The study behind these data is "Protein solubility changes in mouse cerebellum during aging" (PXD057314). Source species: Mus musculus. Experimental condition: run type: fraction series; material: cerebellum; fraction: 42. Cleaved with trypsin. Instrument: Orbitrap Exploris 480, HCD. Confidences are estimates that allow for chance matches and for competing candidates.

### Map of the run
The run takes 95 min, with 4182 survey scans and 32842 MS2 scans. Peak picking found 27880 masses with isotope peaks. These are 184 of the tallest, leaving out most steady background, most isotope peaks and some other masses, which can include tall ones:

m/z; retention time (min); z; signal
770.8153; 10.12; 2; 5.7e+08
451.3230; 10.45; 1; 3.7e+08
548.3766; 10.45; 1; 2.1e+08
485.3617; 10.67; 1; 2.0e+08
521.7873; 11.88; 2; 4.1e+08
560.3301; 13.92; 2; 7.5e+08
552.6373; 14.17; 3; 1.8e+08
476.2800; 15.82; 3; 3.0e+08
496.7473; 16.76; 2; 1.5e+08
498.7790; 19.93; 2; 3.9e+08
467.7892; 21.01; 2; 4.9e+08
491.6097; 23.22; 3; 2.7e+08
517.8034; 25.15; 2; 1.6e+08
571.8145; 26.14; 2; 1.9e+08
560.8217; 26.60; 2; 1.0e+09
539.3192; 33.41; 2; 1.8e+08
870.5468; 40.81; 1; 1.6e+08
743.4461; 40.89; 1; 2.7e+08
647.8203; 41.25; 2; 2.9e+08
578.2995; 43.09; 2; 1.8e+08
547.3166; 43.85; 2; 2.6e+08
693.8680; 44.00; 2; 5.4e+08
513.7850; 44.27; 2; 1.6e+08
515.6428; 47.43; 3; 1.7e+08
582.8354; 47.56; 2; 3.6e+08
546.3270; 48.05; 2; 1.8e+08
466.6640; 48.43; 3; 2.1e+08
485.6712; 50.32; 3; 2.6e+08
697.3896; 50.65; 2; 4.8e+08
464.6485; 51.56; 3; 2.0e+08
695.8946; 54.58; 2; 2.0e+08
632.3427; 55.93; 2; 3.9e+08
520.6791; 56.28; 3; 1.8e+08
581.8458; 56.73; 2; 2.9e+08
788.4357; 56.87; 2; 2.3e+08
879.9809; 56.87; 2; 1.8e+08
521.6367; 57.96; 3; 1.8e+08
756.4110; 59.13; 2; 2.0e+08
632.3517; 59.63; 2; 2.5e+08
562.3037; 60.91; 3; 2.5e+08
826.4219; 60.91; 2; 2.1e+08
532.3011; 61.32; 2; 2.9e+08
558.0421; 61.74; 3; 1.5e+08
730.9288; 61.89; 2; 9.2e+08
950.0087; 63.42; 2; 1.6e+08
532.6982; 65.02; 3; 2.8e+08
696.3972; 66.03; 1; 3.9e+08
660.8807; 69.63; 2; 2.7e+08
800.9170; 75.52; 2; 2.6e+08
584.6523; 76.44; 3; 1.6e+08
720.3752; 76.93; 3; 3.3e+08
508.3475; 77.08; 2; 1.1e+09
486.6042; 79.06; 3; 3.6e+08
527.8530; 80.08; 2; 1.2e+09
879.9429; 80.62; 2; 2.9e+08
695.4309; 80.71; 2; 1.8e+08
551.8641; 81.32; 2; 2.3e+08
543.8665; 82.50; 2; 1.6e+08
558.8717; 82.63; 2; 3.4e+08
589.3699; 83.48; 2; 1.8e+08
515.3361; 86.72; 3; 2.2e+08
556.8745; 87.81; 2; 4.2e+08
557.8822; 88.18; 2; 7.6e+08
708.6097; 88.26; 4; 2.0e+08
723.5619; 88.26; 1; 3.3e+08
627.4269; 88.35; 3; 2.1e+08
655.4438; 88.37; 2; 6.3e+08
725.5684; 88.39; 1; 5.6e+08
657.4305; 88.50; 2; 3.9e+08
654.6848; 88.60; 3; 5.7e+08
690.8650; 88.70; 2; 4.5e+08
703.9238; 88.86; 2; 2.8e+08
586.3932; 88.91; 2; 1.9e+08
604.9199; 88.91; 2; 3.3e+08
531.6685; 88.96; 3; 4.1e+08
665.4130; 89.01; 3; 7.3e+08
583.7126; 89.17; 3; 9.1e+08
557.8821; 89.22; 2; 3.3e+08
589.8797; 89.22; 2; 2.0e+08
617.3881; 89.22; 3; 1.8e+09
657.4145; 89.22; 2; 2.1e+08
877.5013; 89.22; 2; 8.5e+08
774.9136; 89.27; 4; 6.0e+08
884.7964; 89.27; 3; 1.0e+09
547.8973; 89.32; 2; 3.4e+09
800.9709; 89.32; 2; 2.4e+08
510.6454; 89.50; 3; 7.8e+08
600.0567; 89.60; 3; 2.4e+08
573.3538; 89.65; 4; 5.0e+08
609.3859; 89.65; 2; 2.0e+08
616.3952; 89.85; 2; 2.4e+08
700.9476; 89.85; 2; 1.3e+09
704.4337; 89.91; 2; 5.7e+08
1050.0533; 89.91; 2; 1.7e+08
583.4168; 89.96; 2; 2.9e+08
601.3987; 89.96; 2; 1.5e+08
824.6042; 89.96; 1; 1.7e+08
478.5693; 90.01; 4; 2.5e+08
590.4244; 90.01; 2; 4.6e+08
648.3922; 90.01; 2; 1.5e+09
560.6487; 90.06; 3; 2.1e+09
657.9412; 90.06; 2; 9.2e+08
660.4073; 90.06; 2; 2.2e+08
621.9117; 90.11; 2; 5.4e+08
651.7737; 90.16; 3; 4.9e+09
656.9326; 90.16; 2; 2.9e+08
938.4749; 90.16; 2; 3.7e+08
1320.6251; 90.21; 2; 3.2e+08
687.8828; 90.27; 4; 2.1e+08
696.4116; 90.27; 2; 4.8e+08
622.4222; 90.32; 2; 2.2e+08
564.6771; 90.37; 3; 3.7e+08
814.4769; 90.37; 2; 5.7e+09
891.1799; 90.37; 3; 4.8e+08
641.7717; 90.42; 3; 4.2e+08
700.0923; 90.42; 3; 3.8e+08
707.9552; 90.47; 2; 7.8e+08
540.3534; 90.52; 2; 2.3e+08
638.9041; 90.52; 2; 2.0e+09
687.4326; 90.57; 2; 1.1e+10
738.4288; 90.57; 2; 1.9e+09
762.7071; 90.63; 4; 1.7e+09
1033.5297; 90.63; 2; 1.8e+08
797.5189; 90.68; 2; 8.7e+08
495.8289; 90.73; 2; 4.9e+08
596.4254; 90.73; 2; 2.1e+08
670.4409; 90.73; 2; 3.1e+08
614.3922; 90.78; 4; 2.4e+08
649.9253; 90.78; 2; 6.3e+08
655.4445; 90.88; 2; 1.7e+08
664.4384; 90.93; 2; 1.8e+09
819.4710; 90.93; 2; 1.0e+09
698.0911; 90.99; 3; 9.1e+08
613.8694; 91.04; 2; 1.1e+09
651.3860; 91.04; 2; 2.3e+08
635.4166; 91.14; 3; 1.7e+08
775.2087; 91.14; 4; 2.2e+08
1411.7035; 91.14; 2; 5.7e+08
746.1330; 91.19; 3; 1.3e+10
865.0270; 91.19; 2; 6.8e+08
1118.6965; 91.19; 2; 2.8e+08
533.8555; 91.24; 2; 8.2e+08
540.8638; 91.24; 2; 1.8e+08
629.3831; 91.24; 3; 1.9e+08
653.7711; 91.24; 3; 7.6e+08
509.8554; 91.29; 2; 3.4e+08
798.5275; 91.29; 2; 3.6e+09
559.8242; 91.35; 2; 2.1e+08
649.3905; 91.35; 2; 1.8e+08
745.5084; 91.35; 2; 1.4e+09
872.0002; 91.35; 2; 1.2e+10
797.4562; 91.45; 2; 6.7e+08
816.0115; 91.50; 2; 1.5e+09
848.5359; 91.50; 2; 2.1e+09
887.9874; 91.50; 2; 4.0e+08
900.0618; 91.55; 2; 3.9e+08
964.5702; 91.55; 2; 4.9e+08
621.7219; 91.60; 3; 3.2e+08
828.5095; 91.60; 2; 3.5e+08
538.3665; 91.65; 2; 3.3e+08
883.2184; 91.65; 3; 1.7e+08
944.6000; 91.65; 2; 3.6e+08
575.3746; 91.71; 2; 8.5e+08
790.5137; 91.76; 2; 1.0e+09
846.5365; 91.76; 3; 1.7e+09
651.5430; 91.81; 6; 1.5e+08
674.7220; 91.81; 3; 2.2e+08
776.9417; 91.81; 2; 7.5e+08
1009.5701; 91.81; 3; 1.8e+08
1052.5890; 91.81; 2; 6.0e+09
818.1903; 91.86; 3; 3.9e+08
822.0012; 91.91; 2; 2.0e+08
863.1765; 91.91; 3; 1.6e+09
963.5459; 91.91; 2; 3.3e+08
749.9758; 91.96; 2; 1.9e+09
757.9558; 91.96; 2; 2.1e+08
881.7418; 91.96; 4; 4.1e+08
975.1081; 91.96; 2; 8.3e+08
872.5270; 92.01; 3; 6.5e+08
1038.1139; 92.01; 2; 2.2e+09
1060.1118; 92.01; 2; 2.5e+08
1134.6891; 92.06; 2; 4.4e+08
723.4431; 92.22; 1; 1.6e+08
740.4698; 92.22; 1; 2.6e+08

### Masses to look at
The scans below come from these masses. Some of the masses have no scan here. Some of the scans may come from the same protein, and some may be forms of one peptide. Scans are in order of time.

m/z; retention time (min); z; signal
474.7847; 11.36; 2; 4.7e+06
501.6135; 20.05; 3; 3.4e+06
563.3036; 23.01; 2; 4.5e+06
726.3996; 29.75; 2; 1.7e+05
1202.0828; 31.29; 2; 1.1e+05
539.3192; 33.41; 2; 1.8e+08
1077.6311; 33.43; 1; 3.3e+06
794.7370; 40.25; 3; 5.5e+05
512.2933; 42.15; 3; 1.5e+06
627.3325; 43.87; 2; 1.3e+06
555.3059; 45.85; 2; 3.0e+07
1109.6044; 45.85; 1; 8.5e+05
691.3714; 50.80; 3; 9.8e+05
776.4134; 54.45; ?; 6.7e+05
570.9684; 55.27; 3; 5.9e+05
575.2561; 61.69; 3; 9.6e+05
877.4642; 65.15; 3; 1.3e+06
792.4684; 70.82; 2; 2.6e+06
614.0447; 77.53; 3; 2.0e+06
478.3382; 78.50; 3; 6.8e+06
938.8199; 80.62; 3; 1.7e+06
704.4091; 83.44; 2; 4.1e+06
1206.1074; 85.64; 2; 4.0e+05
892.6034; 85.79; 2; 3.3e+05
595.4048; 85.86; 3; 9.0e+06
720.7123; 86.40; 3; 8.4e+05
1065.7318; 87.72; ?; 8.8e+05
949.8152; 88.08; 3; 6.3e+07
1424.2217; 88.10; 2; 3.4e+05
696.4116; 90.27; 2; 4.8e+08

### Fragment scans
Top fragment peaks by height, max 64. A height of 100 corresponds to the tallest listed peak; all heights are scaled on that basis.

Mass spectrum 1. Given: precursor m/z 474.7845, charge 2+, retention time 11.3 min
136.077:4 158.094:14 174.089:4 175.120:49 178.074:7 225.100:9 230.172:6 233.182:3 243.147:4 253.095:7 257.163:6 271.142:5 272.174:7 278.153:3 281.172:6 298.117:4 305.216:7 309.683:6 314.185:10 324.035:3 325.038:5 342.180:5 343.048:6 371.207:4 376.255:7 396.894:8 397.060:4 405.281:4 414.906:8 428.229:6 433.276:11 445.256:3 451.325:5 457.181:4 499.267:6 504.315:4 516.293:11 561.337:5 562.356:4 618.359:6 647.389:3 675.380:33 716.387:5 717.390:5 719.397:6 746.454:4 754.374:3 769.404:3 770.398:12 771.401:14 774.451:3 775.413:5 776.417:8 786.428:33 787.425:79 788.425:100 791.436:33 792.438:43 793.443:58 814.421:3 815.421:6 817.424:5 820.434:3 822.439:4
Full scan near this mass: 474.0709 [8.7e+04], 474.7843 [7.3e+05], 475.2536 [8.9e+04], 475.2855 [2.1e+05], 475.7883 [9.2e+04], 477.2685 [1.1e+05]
Possible identities:
1. [+304.2071]-QAGGGVR (0.99)
Source protein: Solute carrier family 12 member 2 (Slc12a2, P55012)
Peak labels: [(158.094, "y1-NH3"), (175.120, "y1"), (257.163, "y2-NH3"), (271.142, "internal GGGV"), (305.216, "whole tag"), (314.185, "y3-NH3"), (371.207, "y4-NH3"), (405.281, "a1"), (428.229, "y5-NH3"), (433.276, "b1"), (445.256, "y5"), (499.267, "y6-NH3"), (504.315, "b2"), (516.293, "y6"), (561.337, "b3"), (618.359, "b4"), (647.389, "a5"), (675.380, "b5"), (746.454, "a6"), (774.451, "b6")]

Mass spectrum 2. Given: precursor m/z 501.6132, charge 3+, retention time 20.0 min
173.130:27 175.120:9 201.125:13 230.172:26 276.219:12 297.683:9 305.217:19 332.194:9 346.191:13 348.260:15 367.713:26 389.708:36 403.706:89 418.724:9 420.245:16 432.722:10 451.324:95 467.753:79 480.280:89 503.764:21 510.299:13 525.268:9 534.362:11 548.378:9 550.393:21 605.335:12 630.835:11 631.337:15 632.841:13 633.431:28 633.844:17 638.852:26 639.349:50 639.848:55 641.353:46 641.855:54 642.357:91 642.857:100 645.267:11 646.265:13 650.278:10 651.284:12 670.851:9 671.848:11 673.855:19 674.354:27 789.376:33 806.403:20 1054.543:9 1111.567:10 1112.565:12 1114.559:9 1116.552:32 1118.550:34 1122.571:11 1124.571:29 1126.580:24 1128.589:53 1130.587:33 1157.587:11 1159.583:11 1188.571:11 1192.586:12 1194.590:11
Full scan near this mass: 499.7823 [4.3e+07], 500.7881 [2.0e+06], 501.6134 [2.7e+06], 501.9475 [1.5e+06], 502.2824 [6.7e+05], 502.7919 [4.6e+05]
Possible identities:
1. [+304.2071]-DRDDM[+15.9949]VK[+304.2071] (0.99)
Source protein: Calcium-transporting ATPase (Atp2b3, Q0VF55)
Peak labels: [(305.217, "whole tag"), (346.191, "b3++"), (403.706, "b4++"), (420.245, "b1"), (451.324, "y1"), (480.280, "parent-CH4SO+++"), (550.393, "y2"), (633.431, "y3-CH4SO"), (674.354, "b3-NH3"), (789.376, "b4-NH3"), (806.403, "b4")]

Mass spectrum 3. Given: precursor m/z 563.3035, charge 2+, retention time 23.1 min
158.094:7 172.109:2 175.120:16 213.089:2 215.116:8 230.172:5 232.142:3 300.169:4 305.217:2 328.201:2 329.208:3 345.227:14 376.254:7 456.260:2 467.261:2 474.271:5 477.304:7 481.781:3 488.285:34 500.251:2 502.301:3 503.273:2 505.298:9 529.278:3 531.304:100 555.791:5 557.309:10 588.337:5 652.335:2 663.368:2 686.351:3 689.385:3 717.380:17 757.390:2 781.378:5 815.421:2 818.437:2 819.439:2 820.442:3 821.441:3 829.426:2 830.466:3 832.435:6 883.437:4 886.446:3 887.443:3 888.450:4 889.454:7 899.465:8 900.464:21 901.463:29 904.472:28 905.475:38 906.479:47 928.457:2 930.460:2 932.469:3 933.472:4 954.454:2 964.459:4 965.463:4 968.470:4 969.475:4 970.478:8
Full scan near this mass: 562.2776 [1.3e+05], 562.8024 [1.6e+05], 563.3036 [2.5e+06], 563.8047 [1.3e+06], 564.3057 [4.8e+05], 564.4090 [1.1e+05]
Possible identities:
1. [+304.2071]-AEM[+15.9949]EIGR (0.85)
2. [+304.2071]-AEM[+15.9949]ELGR (0.15)
Source protein: Neuronal membrane glycoprotein M6-b (Gpm6b, P35803) (or a close relative)
Peak labels, taking the likeliest candidate: [(158.094, "y1-NH3"), (175.120, "y1"), (215.116, "y2-NH3"), (232.142, "y2"), (305.217, "whole tag"), (328.201, "y3-NH3"), (345.227, "y3"), (376.254, "b1"), (456.260, "y4-H2O"), (474.271, "y4"), (477.304, "a2"), (505.298, "b2"), (531.304, "parent-CH4SO++"), (557.309, "y5-CH4SO"), (588.337, "b3-CH4SO"), (652.335, "b3"), (686.351, "y6-CH4SO"), (717.380, "b4-CH4SO"), (781.378, "b4"), (830.466, "b5-CH4SO"), (933.472, "b6-H2O")]

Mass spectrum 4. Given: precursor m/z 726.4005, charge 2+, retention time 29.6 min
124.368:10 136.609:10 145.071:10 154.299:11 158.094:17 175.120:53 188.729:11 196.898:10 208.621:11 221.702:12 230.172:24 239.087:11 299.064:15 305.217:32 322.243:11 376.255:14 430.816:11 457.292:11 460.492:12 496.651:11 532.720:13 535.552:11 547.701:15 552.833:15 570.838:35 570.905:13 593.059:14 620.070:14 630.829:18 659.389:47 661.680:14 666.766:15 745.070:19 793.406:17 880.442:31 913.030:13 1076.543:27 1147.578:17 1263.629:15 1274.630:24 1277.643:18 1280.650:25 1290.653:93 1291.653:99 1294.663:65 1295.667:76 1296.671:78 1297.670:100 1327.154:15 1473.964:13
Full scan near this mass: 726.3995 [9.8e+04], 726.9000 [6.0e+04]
Possible identities:
1. [+304.2071]-ASSNESLVANR (0.55)
Source protein: Lamina-associated polypeptide 2, isoforms beta/delta/epsilon/gamma (Tmpo, Q61029), if the peptide is right
Peak labels: [(158.094, "y1-NH3"), (175.120, "y1"), (305.217, "whole tag"), (376.255, "b1"), (659.389, "y6"), (793.406, "b5"), (880.442, "b6"), (1076.543, "y10")]

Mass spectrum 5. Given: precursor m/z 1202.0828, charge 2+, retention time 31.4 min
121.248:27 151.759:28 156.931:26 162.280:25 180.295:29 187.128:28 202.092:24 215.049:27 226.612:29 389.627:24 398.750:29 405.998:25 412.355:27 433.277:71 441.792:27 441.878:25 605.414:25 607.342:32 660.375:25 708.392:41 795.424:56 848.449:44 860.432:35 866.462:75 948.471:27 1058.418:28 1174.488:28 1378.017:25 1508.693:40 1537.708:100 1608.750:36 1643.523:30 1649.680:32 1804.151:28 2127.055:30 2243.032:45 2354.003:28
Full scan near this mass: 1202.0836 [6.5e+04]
Possible identities:
1. [+304.2071]-QSSTSAPSSSMTSPQSSQASR (0.90)
Source protein: Myelin transcription factor 1 (Myt1, Q8CFC2)
Peak labels: [(433.277, "b1"), (607.342, "b3"), (708.392, "b4"), (795.424, "b5"), (848.449, "b6-H2O"), (860.432, "y8"), (866.462, "b6"), (1537.708, "y15"), (1608.750, "y16")]

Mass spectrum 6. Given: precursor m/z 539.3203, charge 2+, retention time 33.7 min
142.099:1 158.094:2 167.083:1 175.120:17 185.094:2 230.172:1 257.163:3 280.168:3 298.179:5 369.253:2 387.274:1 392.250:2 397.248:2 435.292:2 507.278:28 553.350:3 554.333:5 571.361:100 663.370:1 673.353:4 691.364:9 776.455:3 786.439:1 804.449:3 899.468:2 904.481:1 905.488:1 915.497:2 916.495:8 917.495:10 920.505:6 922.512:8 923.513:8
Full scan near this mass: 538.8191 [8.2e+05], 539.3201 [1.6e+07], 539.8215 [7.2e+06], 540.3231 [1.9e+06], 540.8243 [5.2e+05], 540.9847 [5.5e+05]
Possible identities:
1. [+304.2071]-SDPSIVR (0.98)
Source protein: Hippocalcin-like protein 1 (Hpcal1, P62748) (or a close relative)
Peak labels: [(158.094, "y1-NH3"), (167.083, "internal PS-H2O"), (175.120, "y1"), (185.094, "internal PS"), (257.163, "y2-NH3"), (280.168, "internal PSI-H2O"), (298.179, "internal PSI"), (387.274, "y3"), (392.250, "b1"), (397.248, "internal PSIV"), (507.278, "b2"), (553.350, "y5-H2O"), (554.333, "y5-NH3"), (571.361, "y5"), (663.370, "a4"), (673.353, "b4-H2O"), (691.364, "b4"), (776.455, "a5"), (786.439, "b5-H2O"), (804.449, "b5")]

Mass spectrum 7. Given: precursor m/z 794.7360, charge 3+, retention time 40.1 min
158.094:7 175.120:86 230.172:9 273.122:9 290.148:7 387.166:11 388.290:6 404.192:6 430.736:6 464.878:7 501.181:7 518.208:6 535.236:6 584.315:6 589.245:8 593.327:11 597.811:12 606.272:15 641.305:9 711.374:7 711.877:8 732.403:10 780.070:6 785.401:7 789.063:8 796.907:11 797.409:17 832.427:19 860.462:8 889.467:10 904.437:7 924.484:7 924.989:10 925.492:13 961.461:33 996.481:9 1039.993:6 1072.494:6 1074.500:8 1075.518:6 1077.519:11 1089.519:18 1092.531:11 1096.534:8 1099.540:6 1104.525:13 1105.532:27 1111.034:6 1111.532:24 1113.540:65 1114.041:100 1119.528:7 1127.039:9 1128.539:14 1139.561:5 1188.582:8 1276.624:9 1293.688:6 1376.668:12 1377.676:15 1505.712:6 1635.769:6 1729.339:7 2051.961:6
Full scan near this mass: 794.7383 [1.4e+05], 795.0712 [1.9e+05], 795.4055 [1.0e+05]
Possible identities:
1. [+304.2071]-SGGSRQETSVQGGGALAMNDR (0.99)
Source protein: Inner nuclear membrane protein Man1 (Lemd3, Q9WU40)
Peak labels: [(158.094, "y1-NH3"), (175.120, "y1"), (273.122, "y2-NH3"), (290.148, "y2"), (387.166, "y3-NH3"), (404.192, "y3"), (430.736, "b6-NH3++"), (518.208, "y4-NH3"), (535.236, "y4"), (589.245, "y5-NH3"), (593.327, "b4"), (597.811, "b9++"), (606.272, "y5"), (711.374, "b11++"), (711.877, "b11++ isotope"), (732.403, "b5-NH3"), (789.063, "parent-NH3+++"), (796.907, "b14++"), (797.409, "b14++ isotope"), (832.427, "b15++"), (860.462, "b6-NH3"), (904.437, "y9"), (924.484, "b17++"), (924.989, "b17++ isotope"), (925.492, "b17++ 2nd isotope"), (961.461, "y10"), (1072.494, "y11-NH3"), (1089.519, "y11"), (1188.582, "y12"), (1293.688, "b10"), (1376.668, "y14"), (1377.676, "y14 isotope"), (1505.712, "y15")]

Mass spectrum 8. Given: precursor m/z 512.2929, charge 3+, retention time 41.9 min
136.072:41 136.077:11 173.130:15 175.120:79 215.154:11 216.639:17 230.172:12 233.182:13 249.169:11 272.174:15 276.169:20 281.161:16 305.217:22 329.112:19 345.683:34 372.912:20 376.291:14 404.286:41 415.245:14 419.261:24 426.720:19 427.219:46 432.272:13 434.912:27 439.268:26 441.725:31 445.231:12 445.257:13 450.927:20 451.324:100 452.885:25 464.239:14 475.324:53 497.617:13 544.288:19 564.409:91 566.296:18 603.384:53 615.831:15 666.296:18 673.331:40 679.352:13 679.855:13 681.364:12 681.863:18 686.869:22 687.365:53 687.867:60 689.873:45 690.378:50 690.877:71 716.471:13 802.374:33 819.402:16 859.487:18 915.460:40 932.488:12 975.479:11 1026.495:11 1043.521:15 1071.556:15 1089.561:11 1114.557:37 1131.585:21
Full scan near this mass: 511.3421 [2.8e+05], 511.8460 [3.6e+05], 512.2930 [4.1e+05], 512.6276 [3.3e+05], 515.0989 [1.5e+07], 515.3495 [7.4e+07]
Possible identities:
1. [+304.2071]-VAQLEEERTR (0.99)
Source protein: Myosin-14 (Myh14, Q6URW6)
Peak labels: [(175.120, "y1"), (216.639, "y3++"), (276.169, "y2"), (281.161, "y4++"), (305.217, "whole tag"), (345.683, "y5++"), (376.291, "a1"), (404.286, "b1"), (415.245, "y3-NH3"), (432.272, "y3"), (475.324, "b2"), (544.288, "y4-NH3"), (566.296, "y9++"), (603.384, "b3"), (673.331, "y5-NH3"), (716.471, "b4"), (802.374, "y6-NH3"), (819.402, "y6"), (915.460, "y7-NH3"), (932.488, "y7"), (1043.521, "y8-NH3"), (1114.557, "y9-NH3"), (1131.585, "y9")]

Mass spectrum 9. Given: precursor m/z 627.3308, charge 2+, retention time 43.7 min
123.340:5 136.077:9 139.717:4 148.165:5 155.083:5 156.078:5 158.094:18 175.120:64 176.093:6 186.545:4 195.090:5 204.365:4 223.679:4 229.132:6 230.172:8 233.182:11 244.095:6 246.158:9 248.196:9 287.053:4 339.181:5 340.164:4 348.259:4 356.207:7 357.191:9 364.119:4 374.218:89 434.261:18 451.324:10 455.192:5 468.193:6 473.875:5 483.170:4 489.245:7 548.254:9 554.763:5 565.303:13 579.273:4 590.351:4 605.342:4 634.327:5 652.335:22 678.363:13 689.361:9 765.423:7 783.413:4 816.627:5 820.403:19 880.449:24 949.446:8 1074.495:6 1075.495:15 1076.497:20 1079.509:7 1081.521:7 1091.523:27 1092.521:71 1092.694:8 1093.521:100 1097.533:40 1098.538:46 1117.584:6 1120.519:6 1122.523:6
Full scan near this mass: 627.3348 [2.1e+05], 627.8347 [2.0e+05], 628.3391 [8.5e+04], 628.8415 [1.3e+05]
Possible identities:
1. [+304.2071]-EMSIDQAR (0.99)
Source protein: Solute carrier family 12 member 2 (Slc12a2, P55012)
Peak labels: [(158.094, "y1-NH3"), (175.120, "y1"), (229.132, "y2-NH3"), (246.158, "y2"), (356.207, "y3-H2O"), (357.191, "y3-NH3"), (374.218, "y3"), (434.261, "b1"), (489.245, "y4"), (565.303, "b2"), (634.327, "b3-H2O"), (652.335, "b3"), (689.361, "y6"), (765.423, "b4"), (820.403, "y7"), (880.449, "b5")]

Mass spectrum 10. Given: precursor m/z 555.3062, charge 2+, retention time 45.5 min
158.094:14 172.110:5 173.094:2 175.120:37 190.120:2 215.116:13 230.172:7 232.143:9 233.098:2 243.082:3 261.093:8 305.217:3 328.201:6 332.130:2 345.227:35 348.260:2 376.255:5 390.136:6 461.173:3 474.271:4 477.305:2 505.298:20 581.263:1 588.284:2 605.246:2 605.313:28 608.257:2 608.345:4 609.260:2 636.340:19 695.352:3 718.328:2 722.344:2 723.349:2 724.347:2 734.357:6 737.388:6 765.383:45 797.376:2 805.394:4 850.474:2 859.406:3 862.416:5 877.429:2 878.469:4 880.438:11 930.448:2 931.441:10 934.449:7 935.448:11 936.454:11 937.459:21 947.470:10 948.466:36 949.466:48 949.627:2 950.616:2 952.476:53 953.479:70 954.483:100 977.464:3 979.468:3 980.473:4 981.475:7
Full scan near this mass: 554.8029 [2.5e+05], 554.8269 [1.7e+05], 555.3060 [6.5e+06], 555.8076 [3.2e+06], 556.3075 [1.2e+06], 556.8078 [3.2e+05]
Relative to scan 3, the neutral mass is about 15.99 Da lighter. Shared peaks include that scan's b1, b2, y1, y2, y3 and y4. Moved by the same mass: scan 3's b3 to 636.340, b4 to 765.383.
Possible identities:
1. [+304.2071]-AEMEIGR (0.85)
2. [+304.2071]-AEMELGR (0.15)
Source protein: Neuronal membrane glycoprotein M6-b (Gpm6b, P35803) (or a close relative)
Peak labels, taking the likeliest candidate: [(158.094, "y1-NH3"), (175.120, "y1"), (215.116, "y2-NH3"), (232.143, "y2"), (305.217, "whole tag"), (328.201, "y3-NH3"), (345.227, "y3"), (348.260, "a1"), (376.255, "b1"), (390.136, "internal EME"), (474.271, "y4"), (477.305, "a2"), (505.298, "b2"), (588.284, "y5-NH3"), (605.313, "y5"), (608.345, "a3"), (636.340, "b3"), (734.357, "y6"), (737.388, "a4"), (765.383, "b4"), (850.474, "a5"), (878.469, "b5")]

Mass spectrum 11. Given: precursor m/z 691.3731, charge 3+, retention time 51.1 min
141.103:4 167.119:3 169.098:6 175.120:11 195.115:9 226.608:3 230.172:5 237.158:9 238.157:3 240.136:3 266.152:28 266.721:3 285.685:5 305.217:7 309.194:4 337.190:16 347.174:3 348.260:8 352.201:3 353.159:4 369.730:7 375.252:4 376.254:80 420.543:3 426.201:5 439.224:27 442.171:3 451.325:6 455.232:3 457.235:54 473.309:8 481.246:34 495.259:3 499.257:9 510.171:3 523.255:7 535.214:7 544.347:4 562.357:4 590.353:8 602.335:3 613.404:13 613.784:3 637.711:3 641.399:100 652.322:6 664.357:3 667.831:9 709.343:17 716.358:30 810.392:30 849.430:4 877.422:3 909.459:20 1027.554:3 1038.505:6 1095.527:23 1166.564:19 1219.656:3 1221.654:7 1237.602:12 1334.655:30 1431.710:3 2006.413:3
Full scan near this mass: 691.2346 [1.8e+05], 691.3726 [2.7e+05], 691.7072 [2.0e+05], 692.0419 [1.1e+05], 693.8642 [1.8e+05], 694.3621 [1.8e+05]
Possible identities:
1. [+304.2071]-APPAPPAAGEVTGGHPGER (0.99)
Source protein: Inner nuclear membrane protein Man1 (Lemd3, Q9WU40)
Peak labels: [(141.103, "internal PA-CO"), (167.119, "internal PP-CO"), (169.098, "internal PA"), (175.120, "y1"), (195.115, "internal PP"), (240.136, "internal PAA"), (266.152, "internal PPA"), (305.217, "whole tag"), (337.190, "internal APPA"), (348.260, "a1"), (353.159, "internal TGGH"), (376.254, "b1"), (426.201, "internal PAAGE"), (455.232, "y9++"), (473.309, "b2"), (523.255, "internal PPAAGE"), (613.404, "a4"), (641.399, "b4"), (652.322, "y6"), (667.831, "y14++"), (709.343, "y7"), (716.358, "y15++"), (810.392, "y8"), (909.459, "y9"), (1038.505, "y10"), (1095.527, "y11"), (1166.564, "y12"), (1237.602, "y13"), (1334.655, "y14"), (1431.710, "y15")]

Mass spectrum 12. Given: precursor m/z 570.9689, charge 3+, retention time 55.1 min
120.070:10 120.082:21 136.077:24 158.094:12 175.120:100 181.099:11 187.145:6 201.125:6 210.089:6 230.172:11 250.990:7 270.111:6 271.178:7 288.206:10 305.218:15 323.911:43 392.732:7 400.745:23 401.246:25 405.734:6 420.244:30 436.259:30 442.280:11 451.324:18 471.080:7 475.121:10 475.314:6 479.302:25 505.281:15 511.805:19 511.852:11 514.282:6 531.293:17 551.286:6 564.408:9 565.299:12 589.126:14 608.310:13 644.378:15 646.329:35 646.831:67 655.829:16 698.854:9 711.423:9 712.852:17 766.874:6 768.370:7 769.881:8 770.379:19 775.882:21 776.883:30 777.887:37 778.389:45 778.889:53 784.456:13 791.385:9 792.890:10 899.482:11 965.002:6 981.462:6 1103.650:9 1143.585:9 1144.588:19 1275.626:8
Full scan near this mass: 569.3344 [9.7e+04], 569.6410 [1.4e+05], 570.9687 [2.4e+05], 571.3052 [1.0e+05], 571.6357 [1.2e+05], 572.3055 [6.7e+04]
Possible identities:
1. [+304.2071]-DMGSTDRIENLR (0.99)
Source protein: Isoform 2 of Mitochondrial Rho GTPase 1 (Rhot1, Q8BG51-2) (or a close relative)
Peak labels: [(158.094, "y1-NH3"), (175.120, "y1"), (271.178, "y2-NH3"), (288.206, "y2"), (305.218, "whole tag"), (400.745, "y6++"), (420.244, "b1"), (531.293, "y4"), (551.286, "b2"), (608.310, "b3"), (644.378, "y5"), (646.329, "y11++"), (1143.585, "y10-NH3")]

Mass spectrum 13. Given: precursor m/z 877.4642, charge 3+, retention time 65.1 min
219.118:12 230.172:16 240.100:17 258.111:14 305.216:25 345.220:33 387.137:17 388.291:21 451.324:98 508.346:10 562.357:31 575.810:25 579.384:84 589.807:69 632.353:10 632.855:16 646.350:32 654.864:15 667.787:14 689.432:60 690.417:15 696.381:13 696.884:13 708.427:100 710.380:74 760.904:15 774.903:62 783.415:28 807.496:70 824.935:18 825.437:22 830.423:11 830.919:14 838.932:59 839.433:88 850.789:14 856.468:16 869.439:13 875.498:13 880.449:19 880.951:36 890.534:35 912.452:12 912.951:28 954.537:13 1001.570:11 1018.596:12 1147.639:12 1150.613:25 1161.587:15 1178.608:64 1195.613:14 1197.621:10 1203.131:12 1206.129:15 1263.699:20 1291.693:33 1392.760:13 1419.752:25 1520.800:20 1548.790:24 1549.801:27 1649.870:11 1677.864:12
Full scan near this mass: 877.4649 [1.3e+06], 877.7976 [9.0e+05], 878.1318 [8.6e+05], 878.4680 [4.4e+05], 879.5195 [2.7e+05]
Possible identities:
1. [+304.2071]-RLDGESSELQEQM[+15.9949]VEQK[+304.2071] (0.99)
Source protein: Myosin-14 (Myh14, Q6URW6)
Peak labels: [(240.100, "internal QE-H2O"), (258.111, "internal QE"), (305.216, "whole tag"), (345.220, "b3++"), (451.324, "y1"), (562.357, "y2-NH3"), (579.384, "y2"), (589.807, "b8++"), (646.350, "b9++"), (689.432, "b3"), (690.417, "y3-H2O"), (708.427, "y3"), (710.380, "b10++"), (774.903, "b11++"), (807.496, "y4"), (830.423, "b12-NH3++"), (830.919, "b12-NH3++ isotope"), (838.932, "b12++"), (839.433, "b12++ isotope"), (869.439, "y12-H2O++"), (875.498, "b5"), (890.534, "y5-CH4SO"), (912.452, "b13++"), (954.537, "y5"), (1018.596, "y6-CH4SO"), (1147.639, "y7-CH4SO"), (1150.613, "a8"), (1161.587, "b8-NH3"), (1178.608, "b8"), (1263.699, "a9"), (1291.693, "b9"), (1419.752, "b10"), (1520.800, "a11"), (1548.790, "b11"), (1549.801, "b11 isotope")]

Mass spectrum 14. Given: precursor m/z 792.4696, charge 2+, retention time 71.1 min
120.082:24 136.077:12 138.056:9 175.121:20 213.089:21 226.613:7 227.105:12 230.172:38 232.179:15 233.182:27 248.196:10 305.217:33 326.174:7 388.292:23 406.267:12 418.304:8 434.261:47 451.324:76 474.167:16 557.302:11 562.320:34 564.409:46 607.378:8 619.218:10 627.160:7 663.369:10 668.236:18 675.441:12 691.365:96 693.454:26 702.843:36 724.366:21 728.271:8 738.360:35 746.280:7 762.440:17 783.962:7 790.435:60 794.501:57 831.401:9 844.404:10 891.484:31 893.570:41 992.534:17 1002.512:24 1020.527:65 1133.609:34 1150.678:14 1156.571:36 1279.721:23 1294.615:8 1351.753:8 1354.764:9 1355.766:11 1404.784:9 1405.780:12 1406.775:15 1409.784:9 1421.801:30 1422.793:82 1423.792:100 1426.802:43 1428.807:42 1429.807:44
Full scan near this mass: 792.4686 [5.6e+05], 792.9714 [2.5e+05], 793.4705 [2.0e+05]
Possible identities:
1. [+304.2071]-EQEVTELK[+304.2071] (0.99)
Source protein: Myosin-14 (Myh14, Q6URW6)
Peak labels: [(305.217, "whole tag"), (406.267, "a1"), (434.261, "b1"), (451.324, "y1"), (562.320, "b2"), (564.409, "y2"), (663.369, "a3"), (675.441, "y3-H2O"), (691.365, "b3"), (693.454, "y3"), (762.440, "a4"), (783.962, "parent-NH3++"), (790.435, "b4"), (794.501, "y4"), (891.484, "b5"), (893.570, "y5"), (992.534, "a6"), (1002.512, "b6-H2O"), (1020.527, "b6"), (1133.609, "b7"), (1150.678, "y7")]

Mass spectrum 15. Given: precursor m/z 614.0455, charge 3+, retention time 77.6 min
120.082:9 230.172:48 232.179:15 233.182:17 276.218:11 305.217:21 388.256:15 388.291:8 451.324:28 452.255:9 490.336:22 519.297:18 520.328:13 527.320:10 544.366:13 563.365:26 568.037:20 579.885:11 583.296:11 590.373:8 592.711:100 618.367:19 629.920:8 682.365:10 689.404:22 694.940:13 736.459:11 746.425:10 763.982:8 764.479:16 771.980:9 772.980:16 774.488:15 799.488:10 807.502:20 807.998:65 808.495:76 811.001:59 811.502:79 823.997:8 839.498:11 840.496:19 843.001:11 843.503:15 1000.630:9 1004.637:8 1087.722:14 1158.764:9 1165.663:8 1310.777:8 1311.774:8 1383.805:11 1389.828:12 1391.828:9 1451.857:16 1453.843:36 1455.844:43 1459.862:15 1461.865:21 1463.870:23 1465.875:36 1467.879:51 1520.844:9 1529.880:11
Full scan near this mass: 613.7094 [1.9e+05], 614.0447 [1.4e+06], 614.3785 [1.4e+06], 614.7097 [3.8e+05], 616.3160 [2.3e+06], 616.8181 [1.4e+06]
Possible identities:
1. [+304.2071]-M[+15.9949]MVAGFK[+304.2071]K[+304.2071] (0.90)
Source protein: Heterogeneous nuclear ribonucleoprotein U (Hnrnpu, Q8VEK3)
Peak labels: [(120.082, "F immonium"), (305.217, "whole tag"), (451.324, "y1"), (452.255, "b1"), (519.297, "b2-CH4SO"), (544.366, "y4++"), (579.885, "y5++"), (583.296, "b2"), (592.711, "parent-CH4SO+++"), (618.367, "b3-CH4SO"), (682.365, "b3"), (689.404, "b4-CH4SO"), (694.940, "y7++"), (746.425, "b5-CH4SO"), (1087.722, "y4"), (1158.764, "y5")]

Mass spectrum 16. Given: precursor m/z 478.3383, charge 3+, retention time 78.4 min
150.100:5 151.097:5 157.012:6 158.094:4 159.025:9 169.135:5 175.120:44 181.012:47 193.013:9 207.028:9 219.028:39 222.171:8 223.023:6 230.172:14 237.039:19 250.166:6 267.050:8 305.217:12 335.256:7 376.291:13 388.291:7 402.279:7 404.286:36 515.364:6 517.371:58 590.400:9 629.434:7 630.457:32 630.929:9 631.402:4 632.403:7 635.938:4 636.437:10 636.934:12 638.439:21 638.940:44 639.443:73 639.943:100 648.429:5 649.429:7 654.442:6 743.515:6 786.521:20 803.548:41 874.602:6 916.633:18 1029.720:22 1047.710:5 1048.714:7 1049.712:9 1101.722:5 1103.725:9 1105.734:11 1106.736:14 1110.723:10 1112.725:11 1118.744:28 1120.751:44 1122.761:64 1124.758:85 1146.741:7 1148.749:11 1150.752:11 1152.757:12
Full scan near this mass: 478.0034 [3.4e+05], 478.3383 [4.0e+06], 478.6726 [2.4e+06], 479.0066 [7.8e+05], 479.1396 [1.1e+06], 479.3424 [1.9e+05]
Possible identities:
1. [+304.2071]-VIIPVK[+304.2071]R (0.98)
Source protein: Receptor-type tyrosine-protein phosphatase alpha (Ptpra, P18052)
Peak labels: [(158.094, "y1-NH3"), (175.120, "y1"), (305.217, "whole tag"), (376.291, "a1"), (402.279, "y4++"), (404.286, "b1"), (515.364, "y6++"), (517.371, "b2"), (590.400, "y2-NH3"), (629.434, "internal PVK[+304.2071]"), (630.457, "b3"), (786.521, "y4-NH3"), (803.548, "y4"), (916.633, "y5"), (1029.720, "y6")]

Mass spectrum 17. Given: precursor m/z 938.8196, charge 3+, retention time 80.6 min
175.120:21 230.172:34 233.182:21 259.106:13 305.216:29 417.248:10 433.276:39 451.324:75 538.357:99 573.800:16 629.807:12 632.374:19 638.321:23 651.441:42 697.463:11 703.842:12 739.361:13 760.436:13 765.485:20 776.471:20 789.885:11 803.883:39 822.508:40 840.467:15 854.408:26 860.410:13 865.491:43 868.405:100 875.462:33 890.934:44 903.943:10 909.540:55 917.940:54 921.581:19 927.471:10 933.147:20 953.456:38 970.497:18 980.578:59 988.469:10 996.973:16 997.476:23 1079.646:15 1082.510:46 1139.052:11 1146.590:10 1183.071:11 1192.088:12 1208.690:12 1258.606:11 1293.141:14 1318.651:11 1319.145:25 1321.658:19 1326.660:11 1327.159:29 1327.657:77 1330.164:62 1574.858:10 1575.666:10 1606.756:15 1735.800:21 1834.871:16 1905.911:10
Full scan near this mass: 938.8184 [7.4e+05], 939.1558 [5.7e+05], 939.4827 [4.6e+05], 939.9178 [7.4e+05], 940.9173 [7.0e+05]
Possible identities:
1. [+304.2071]-QAQQDRDEMAEEVASGNLSK[+304.2071] (0.99)
Source protein: Myosin-14 (Myh14, Q6URW6)
Peak labels: [(259.106, "internal SGN"), (305.216, "whole tag"), (433.276, "b1"), (451.324, "y1"), (538.357, "y2"), (573.800, "b7++"), (629.807, "b8-NH3++"), (632.374, "b3"), (638.321, "b8++"), (651.441, "y3"), (703.842, "b9++"), (739.361, "b10++"), (760.436, "b4"), (765.485, "y4"), (803.883, "b11++"), (822.508, "y5"), (868.405, "b12++"), (875.462, "b5"), (909.540, "y6"), (917.940, "b13++"), (933.147, "parent-NH3+++"), (953.456, "b14++"), (970.497, "y15++"), (980.578, "y7"), (988.469, "b15-NH3++"), (996.973, "b15++"), (997.476, "b15++ isotope"), (1079.646, "y8"), (1082.510, "b17++"), (1139.052, "b18++"), (1146.590, "b7"), (1183.071, "y19-NH3++"), (1208.690, "y9"), (1258.606, "b8-NH3"), (1606.756, "b11"), (1735.800, "b12"), (1834.871, "b13"), (1905.911, "b14")]

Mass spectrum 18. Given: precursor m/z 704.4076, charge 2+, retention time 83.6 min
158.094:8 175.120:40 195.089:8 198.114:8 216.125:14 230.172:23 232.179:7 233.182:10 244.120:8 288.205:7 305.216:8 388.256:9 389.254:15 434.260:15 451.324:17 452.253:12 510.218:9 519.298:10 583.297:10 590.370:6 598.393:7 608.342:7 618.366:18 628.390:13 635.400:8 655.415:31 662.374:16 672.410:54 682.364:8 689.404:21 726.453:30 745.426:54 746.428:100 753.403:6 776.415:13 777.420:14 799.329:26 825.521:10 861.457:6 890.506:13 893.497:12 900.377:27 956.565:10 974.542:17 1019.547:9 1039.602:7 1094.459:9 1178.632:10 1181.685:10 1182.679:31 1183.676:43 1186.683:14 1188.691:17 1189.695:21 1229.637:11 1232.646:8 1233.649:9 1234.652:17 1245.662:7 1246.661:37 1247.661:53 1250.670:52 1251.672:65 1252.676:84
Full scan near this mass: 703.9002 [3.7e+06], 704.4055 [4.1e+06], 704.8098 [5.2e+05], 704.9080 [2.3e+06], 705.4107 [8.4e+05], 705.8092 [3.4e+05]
Against scan 15, this peptide measures about 432.31 Da lighter. Shared peaks include that scan's b1, b2, b3 and y1. Shifted by that mass: scan 15's y4 to 655.415 (y3 here), y5 to 726.453 (y4 here).
Possible identities:
1. [+304.2071]-M[+15.9949]MVAGFK[+304.2071] (0.90)
Source protein: Heterogeneous nuclear ribonucleoprotein U (Hnrnpu, Q8VEK3)
Peak labels: [(305.216, "whole tag"), (451.324, "y1"), (452.253, "b1"), (519.298, "b2-CH4SO"), (583.297, "b2"), (598.393, "y2"), (618.366, "b3-CH4SO"), (655.415, "y3"), (672.410, "parent-CH4SO++"), (682.364, "b3"), (689.404, "b4-CH4SO"), (726.453, "y4"), (746.428, "b5-CH4SO"), (753.403, "b4"), (825.521, "y5"), (893.497, "b6-CH4SO"), (956.565, "y6")]
Probably co-isolated: [+304.2071]-EIDGGLETLR (2+), giving y1 175.120, y2 288.205, y3 389.254, b3 662.374, y7 745.426, b5 776.415

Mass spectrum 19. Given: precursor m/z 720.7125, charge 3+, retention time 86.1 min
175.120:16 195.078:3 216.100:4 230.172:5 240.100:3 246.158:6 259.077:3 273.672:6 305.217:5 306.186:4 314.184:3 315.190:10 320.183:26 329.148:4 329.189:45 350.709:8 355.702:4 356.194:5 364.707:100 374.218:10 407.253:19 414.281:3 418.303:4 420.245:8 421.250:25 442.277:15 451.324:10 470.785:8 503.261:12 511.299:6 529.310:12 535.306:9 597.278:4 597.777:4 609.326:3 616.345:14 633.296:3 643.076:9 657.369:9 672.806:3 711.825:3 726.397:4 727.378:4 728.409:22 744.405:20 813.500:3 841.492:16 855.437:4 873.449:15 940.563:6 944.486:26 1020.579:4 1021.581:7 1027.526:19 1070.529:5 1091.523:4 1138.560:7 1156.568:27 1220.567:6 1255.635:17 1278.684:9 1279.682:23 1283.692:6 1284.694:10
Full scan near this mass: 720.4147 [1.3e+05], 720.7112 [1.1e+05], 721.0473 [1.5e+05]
Possible identities:
1. [+304.2071]-HSQALVEM[+15.9949]AEQLEQAR (0.99)
Source protein: Myosin-14 (Myh14, Q6URW6)
Peak labels: [(175.120, "y1"), (216.100, "internal SQ"), (246.158, "y2"), (305.217, "whole tag"), (320.183, "b3-H2O++"), (329.148, "internal AEQ"), (329.189, "b3++"), (355.702, "b4-H2O++"), (356.194, "b4-NH3++"), (364.707, "b4++"), (374.218, "y3"), (414.281, "a1"), (421.250, "b5++"), (442.277, "b1"), (470.785, "b6++"), (503.261, "y4"), (511.299, "b2-H2O"), (529.310, "b2"), (535.306, "b7++"), (616.345, "y5"), (657.369, "b3"), (726.397, "y6-H2O"), (727.378, "y6-NH3"), (728.409, "b4"), (744.405, "y6"), (813.500, "a5"), (841.492, "b5"), (855.437, "y7-H2O"), (873.449, "y7"), (940.563, "b6"), (944.486, "y8"), (1027.526, "y9-CH4SO"), (1091.523, "y9"), (1156.568, "y10-CH4SO"), (1220.567, "y10"), (1255.635, "y11-CH4SO")]

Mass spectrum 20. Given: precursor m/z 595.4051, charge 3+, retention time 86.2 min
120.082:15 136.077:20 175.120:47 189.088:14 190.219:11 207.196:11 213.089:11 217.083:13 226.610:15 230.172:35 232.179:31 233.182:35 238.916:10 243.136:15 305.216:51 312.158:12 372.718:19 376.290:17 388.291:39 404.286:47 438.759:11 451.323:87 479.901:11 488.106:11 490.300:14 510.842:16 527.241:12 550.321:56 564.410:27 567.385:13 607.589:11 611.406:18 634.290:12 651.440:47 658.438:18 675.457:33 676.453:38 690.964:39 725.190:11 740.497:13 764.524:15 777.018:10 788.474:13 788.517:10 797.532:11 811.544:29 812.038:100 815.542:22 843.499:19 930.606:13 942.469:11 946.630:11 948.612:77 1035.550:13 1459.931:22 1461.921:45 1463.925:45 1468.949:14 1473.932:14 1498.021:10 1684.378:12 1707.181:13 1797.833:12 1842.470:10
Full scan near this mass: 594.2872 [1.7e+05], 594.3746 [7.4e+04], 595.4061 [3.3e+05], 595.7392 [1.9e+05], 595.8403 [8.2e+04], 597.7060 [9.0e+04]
Possible identities:
1. [+304.2071]-VK[+304.2071]PSISIK[+304.2071] (0.99)
Source protein: Nuclear valosin-containing protein-like (Nvl, Q9DBY8)
Peak labels: [(305.216, "whole tag"), (376.290, "a1"), (404.286, "b1"), (451.323, "y1"), (510.842, "b4++"), (564.410, "y2"), (567.385, "b5++"), (651.440, "y3"), (658.438, "b7-H2O++"), (690.964, "y7++"), (764.524, "y4"), (930.606, "y6-H2O"), (948.612, "y6")]

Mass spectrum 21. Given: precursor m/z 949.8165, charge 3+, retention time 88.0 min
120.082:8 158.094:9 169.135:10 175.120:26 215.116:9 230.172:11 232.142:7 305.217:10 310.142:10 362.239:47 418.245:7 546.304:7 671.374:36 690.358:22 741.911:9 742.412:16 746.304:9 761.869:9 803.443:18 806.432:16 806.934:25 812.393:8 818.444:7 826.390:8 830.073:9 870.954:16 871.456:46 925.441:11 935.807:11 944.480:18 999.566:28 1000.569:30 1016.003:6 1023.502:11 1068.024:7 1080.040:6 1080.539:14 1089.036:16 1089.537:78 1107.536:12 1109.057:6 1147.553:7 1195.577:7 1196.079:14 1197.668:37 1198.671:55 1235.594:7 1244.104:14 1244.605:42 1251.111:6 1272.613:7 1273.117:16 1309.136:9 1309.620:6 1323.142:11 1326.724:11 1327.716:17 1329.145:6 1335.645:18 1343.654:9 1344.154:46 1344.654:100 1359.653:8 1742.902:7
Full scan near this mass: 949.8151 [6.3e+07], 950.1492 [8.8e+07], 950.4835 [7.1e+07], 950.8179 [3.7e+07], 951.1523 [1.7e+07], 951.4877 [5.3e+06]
Possible identities:
1. [+304.2071]-GPPDFSSDEEREPTPVLGSGASVGR (0.99)
Source protein: Lamina-associated polypeptide 2, isoforms beta/delta/epsilon/gamma (Tmpo, Q61029)
Peak labels: [(120.082, "F immonium"), (158.094, "y1-NH3"), (175.120, "y1"), (215.116, "y2-NH3"), (232.142, "y2"), (305.217, "whole tag"), (310.142, "internal PPD"), (362.239, "b1"), (418.245, "y4"), (546.304, "y6"), (671.374, "b4"), (690.358, "y8"), (741.911, "y15++"), (742.412, "y15++ isotope"), (803.443, "y9"), (806.432, "y16++"), (806.934, "y16++ isotope"), (818.444, "b5"), (870.954, "y17++"), (999.566, "y11"), (1000.569, "y11 isotope"), (1080.040, "y21-H2O++"), (1080.539, "y21-H2O++ isotope"), (1089.036, "y21++"), (1107.536, "b8"), (1197.668, "y13"), (1198.671, "y13 isotope"), (1326.724, "y14"), (1327.716, "y14 isotope")]

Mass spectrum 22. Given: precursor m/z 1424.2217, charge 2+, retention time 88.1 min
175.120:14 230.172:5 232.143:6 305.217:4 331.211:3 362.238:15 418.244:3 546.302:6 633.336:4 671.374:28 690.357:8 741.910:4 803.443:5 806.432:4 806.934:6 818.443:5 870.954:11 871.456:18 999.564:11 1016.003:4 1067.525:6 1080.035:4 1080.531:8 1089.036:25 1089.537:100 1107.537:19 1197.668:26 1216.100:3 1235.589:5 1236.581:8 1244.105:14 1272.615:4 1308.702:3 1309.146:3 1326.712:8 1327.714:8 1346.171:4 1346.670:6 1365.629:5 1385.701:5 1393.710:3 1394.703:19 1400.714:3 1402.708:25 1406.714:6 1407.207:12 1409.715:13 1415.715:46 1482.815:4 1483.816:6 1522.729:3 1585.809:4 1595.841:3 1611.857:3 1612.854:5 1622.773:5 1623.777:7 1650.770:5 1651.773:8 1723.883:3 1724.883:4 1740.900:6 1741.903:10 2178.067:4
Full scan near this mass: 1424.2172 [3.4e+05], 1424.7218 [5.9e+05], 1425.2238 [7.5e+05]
The same neutral mass as scan 21, in a different charge state and at about the same time. Shared peaks include that scan's y9, y11, y13, y14, y15++, y16++, y17++ and y21++.
Possible identities:
1. [+304.2071]-GPPDFSSDEEREPTPVLGSGASVGR (0.99)
Source protein: Lamina-associated polypeptide 2, isoforms beta/delta/epsilon/gamma (Tmpo, Q61029)
Peak labels: [(175.120, "y1"), (232.143, "y2"), (305.217, "whole tag"), (331.211, "y3"), (362.238, "b1"), (418.244, "y4"), (546.302, "y6"), (633.336, "y7"), (671.374, "b4"), (690.357, "y8"), (741.910, "y15++"), (803.443, "y9"), (806.432, "y16++"), (806.934, "y16++ isotope"), (818.443, "b5"), (870.954, "y17++"), (871.456, "y17++ isotope"), (999.564, "y11"), (1080.035, "y21-H2O++"), (1080.531, "y21-NH3++"), (1089.036, "y21++"), (1107.537, "b8"), (1197.668, "y13"), (1236.581, "b9"), (1308.702, "y14-H2O"), (1326.712, "y14"), (1327.714, "y14 isotope"), (1365.629, "b10"), (1415.715, "parent-NH3++"), (1482.815, "y15"), (1483.816, "y15 isotope"), (1611.857, "y16"), (1612.854, "y16 isotope"), (1622.773, "a12"), (1623.777, "a12 isotope"), (1650.770, "b12"), (1651.773, "b12 isotope"), (1723.883, "y17-NH3"), (1724.883, "y17-NH3 isotope"), (1740.900, "y17"), (1741.903, "y17 isotope")]

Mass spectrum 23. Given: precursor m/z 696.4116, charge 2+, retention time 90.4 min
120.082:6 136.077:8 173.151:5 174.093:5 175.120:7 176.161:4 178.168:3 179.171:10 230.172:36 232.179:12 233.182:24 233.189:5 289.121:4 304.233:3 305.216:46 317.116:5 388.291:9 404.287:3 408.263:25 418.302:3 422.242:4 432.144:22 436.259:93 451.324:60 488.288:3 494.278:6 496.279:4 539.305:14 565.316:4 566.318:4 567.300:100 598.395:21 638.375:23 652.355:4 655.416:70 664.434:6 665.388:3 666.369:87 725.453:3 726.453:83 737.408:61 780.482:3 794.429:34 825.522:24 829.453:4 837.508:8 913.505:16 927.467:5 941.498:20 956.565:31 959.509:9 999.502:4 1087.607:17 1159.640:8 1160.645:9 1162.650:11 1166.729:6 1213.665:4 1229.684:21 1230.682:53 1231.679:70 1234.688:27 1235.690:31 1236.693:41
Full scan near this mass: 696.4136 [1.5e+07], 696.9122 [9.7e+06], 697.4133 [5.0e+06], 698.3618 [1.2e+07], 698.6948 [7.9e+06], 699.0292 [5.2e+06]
Relative to scan 18, the neutral mass is about 15.99 Da lighter. The peaks in common include that scan's y1, y2, y3, y4, y5 and y6. Shifted by that mass: that scan's b1 to 436.259, b2 to 567.300, b3 to 666.369, b4 to 737.408.
Possible identities:
1. [+304.2071]-MMVAGFK[+304.2071] (0.99)
Source protein: Heterogeneous nuclear ribonucleoprotein U (Hnrnpu, Q8VEK3)
Peak labels: [(120.082, "F immonium"), (305.216, "whole tag"), (408.263, "a1"), (436.259, "b1"), (451.324, "y1"), (539.305, "a2"), (567.300, "b2"), (598.395, "y2"), (638.375, "a3"), (655.416, "y3"), (666.369, "b3"), (726.453, "y4"), (737.408, "b4"), (794.429, "b5"), (825.522, "y5"), (913.505, "a6"), (941.498, "b6"), (956.565, "y6")]

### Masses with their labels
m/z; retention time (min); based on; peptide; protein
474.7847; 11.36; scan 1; [+304.2071]-QAGGGVR; Slc12a2
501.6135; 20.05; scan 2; [+304.2071]-DRDDM[+15.9949]VK[+304.2071]; Atp2b3
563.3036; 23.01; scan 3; [+304.2071]-AEM[+15.9949]EIGR; Gpm6b (or a close relative)
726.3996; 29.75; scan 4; [+304.2071]-ASSNESLVANR (uncertain); Tmpo, if the peptide is right
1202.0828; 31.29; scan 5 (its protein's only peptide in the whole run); [+304.2071]-QSSTSAPSSSMTSPQSSQASR; Myt1 (rests on one peptide)
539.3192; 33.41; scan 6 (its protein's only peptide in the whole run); [+304.2071]-SDPSIVR; Hpcal1 (or a close relative) (rests on one peptide)
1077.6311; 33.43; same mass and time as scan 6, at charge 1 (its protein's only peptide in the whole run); [+304.2071]-SDPSIVR; Hpcal1 (or a close relative) (rests on one peptide)
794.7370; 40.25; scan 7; [+304.2071]-SGGSRQETSVQGGGALAMNDR; Lemd3
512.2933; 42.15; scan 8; [+304.2071]-VAQLEEERTR; Myh14
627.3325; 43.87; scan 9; [+304.2071]-EMSIDQAR; Slc12a2
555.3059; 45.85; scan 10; [+304.2071]-AEMEIGR; Gpm6b (or a close relative)
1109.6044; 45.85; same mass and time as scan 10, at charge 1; [+304.2071]-AEMEIGR; Gpm6b (or a close relative)
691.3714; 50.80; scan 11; [+304.2071]-APPAPPAAGEVTGGHPGER; Lemd3
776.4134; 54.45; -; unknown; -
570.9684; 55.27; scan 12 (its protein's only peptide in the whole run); [+304.2071]-DMGSTDRIENLR; Rhot1 (or a close relative) (rests on one peptide)
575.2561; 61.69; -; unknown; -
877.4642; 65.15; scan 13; [+304.2071]-RLDGESSELQEQM[+15.9949]VEQK[+304.2071]; Myh14
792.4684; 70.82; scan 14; [+304.2071]-EQEVTELK[+304.2071]; Myh14
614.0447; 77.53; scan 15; [+304.2071]-M[+15.9949]MVAGFK[+304.2071]K[+304.2071]; Hnrnpu
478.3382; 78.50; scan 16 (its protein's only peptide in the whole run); [+304.2071]-VIIPVK[+304.2071]R; Ptpra (rests on one peptide)
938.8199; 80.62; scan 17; [+304.2071]-QAQQDRDEMAEEVASGNLSK[+304.2071]; Myh14
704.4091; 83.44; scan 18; [+304.2071]-M[+15.9949]MVAGFK[+304.2071]; Hnrnpu
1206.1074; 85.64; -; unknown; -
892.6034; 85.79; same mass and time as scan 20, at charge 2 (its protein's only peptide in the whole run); [+304.2071]-VK[+304.2071]PSISIK[+304.2071]; Nvl (rests on one peptide)
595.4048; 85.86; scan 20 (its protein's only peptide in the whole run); [+304.2071]-VK[+304.2071]PSISIK[+304.2071]; Nvl (rests on one peptide)
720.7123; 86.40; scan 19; [+304.2071]-HSQALVEM[+15.9949]AEQLEQAR; Myh14
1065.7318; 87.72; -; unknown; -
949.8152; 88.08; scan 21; [+304.2071]-GPPDFSSDEEREPTPVLGSGASVGR; Tmpo
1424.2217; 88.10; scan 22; [+304.2071]-GPPDFSSDEEREPTPVLGSGASVGR; Tmpo
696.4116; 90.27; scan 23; [+304.2071]-MMVAGFK[+304.2071]; Hnrnpu

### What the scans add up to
- Scans 1 and 9: 2 peptides of Solute carrier family 12 member 2 (Slc12a2, P55012). These scans cover residues 48-54 and 827-834 of its 1205 residues.
- Scans 7 and 11: 2 peptides of Inner nuclear membrane protein Man1 (Lemd3, Q9WU40). These scans cover residues 172-190 and 308-328 of its 921 residues.
- Scans 8, 13, 14, 17 and 19: 5 peptides of Myosin-14 (Myh14, Q6URW6). These scans cover residues 903-912, 1080-1096, 1194-1201, 1222-1237 and 1726-1745 of its 2000 residues.
- Scans 15, 18 and 23: 2 peptides of Heterogeneous nuclear ribonucleoprotein U (Hnrnpu, Q8VEK3). These scans cover residues 513-520 of its 800 residues.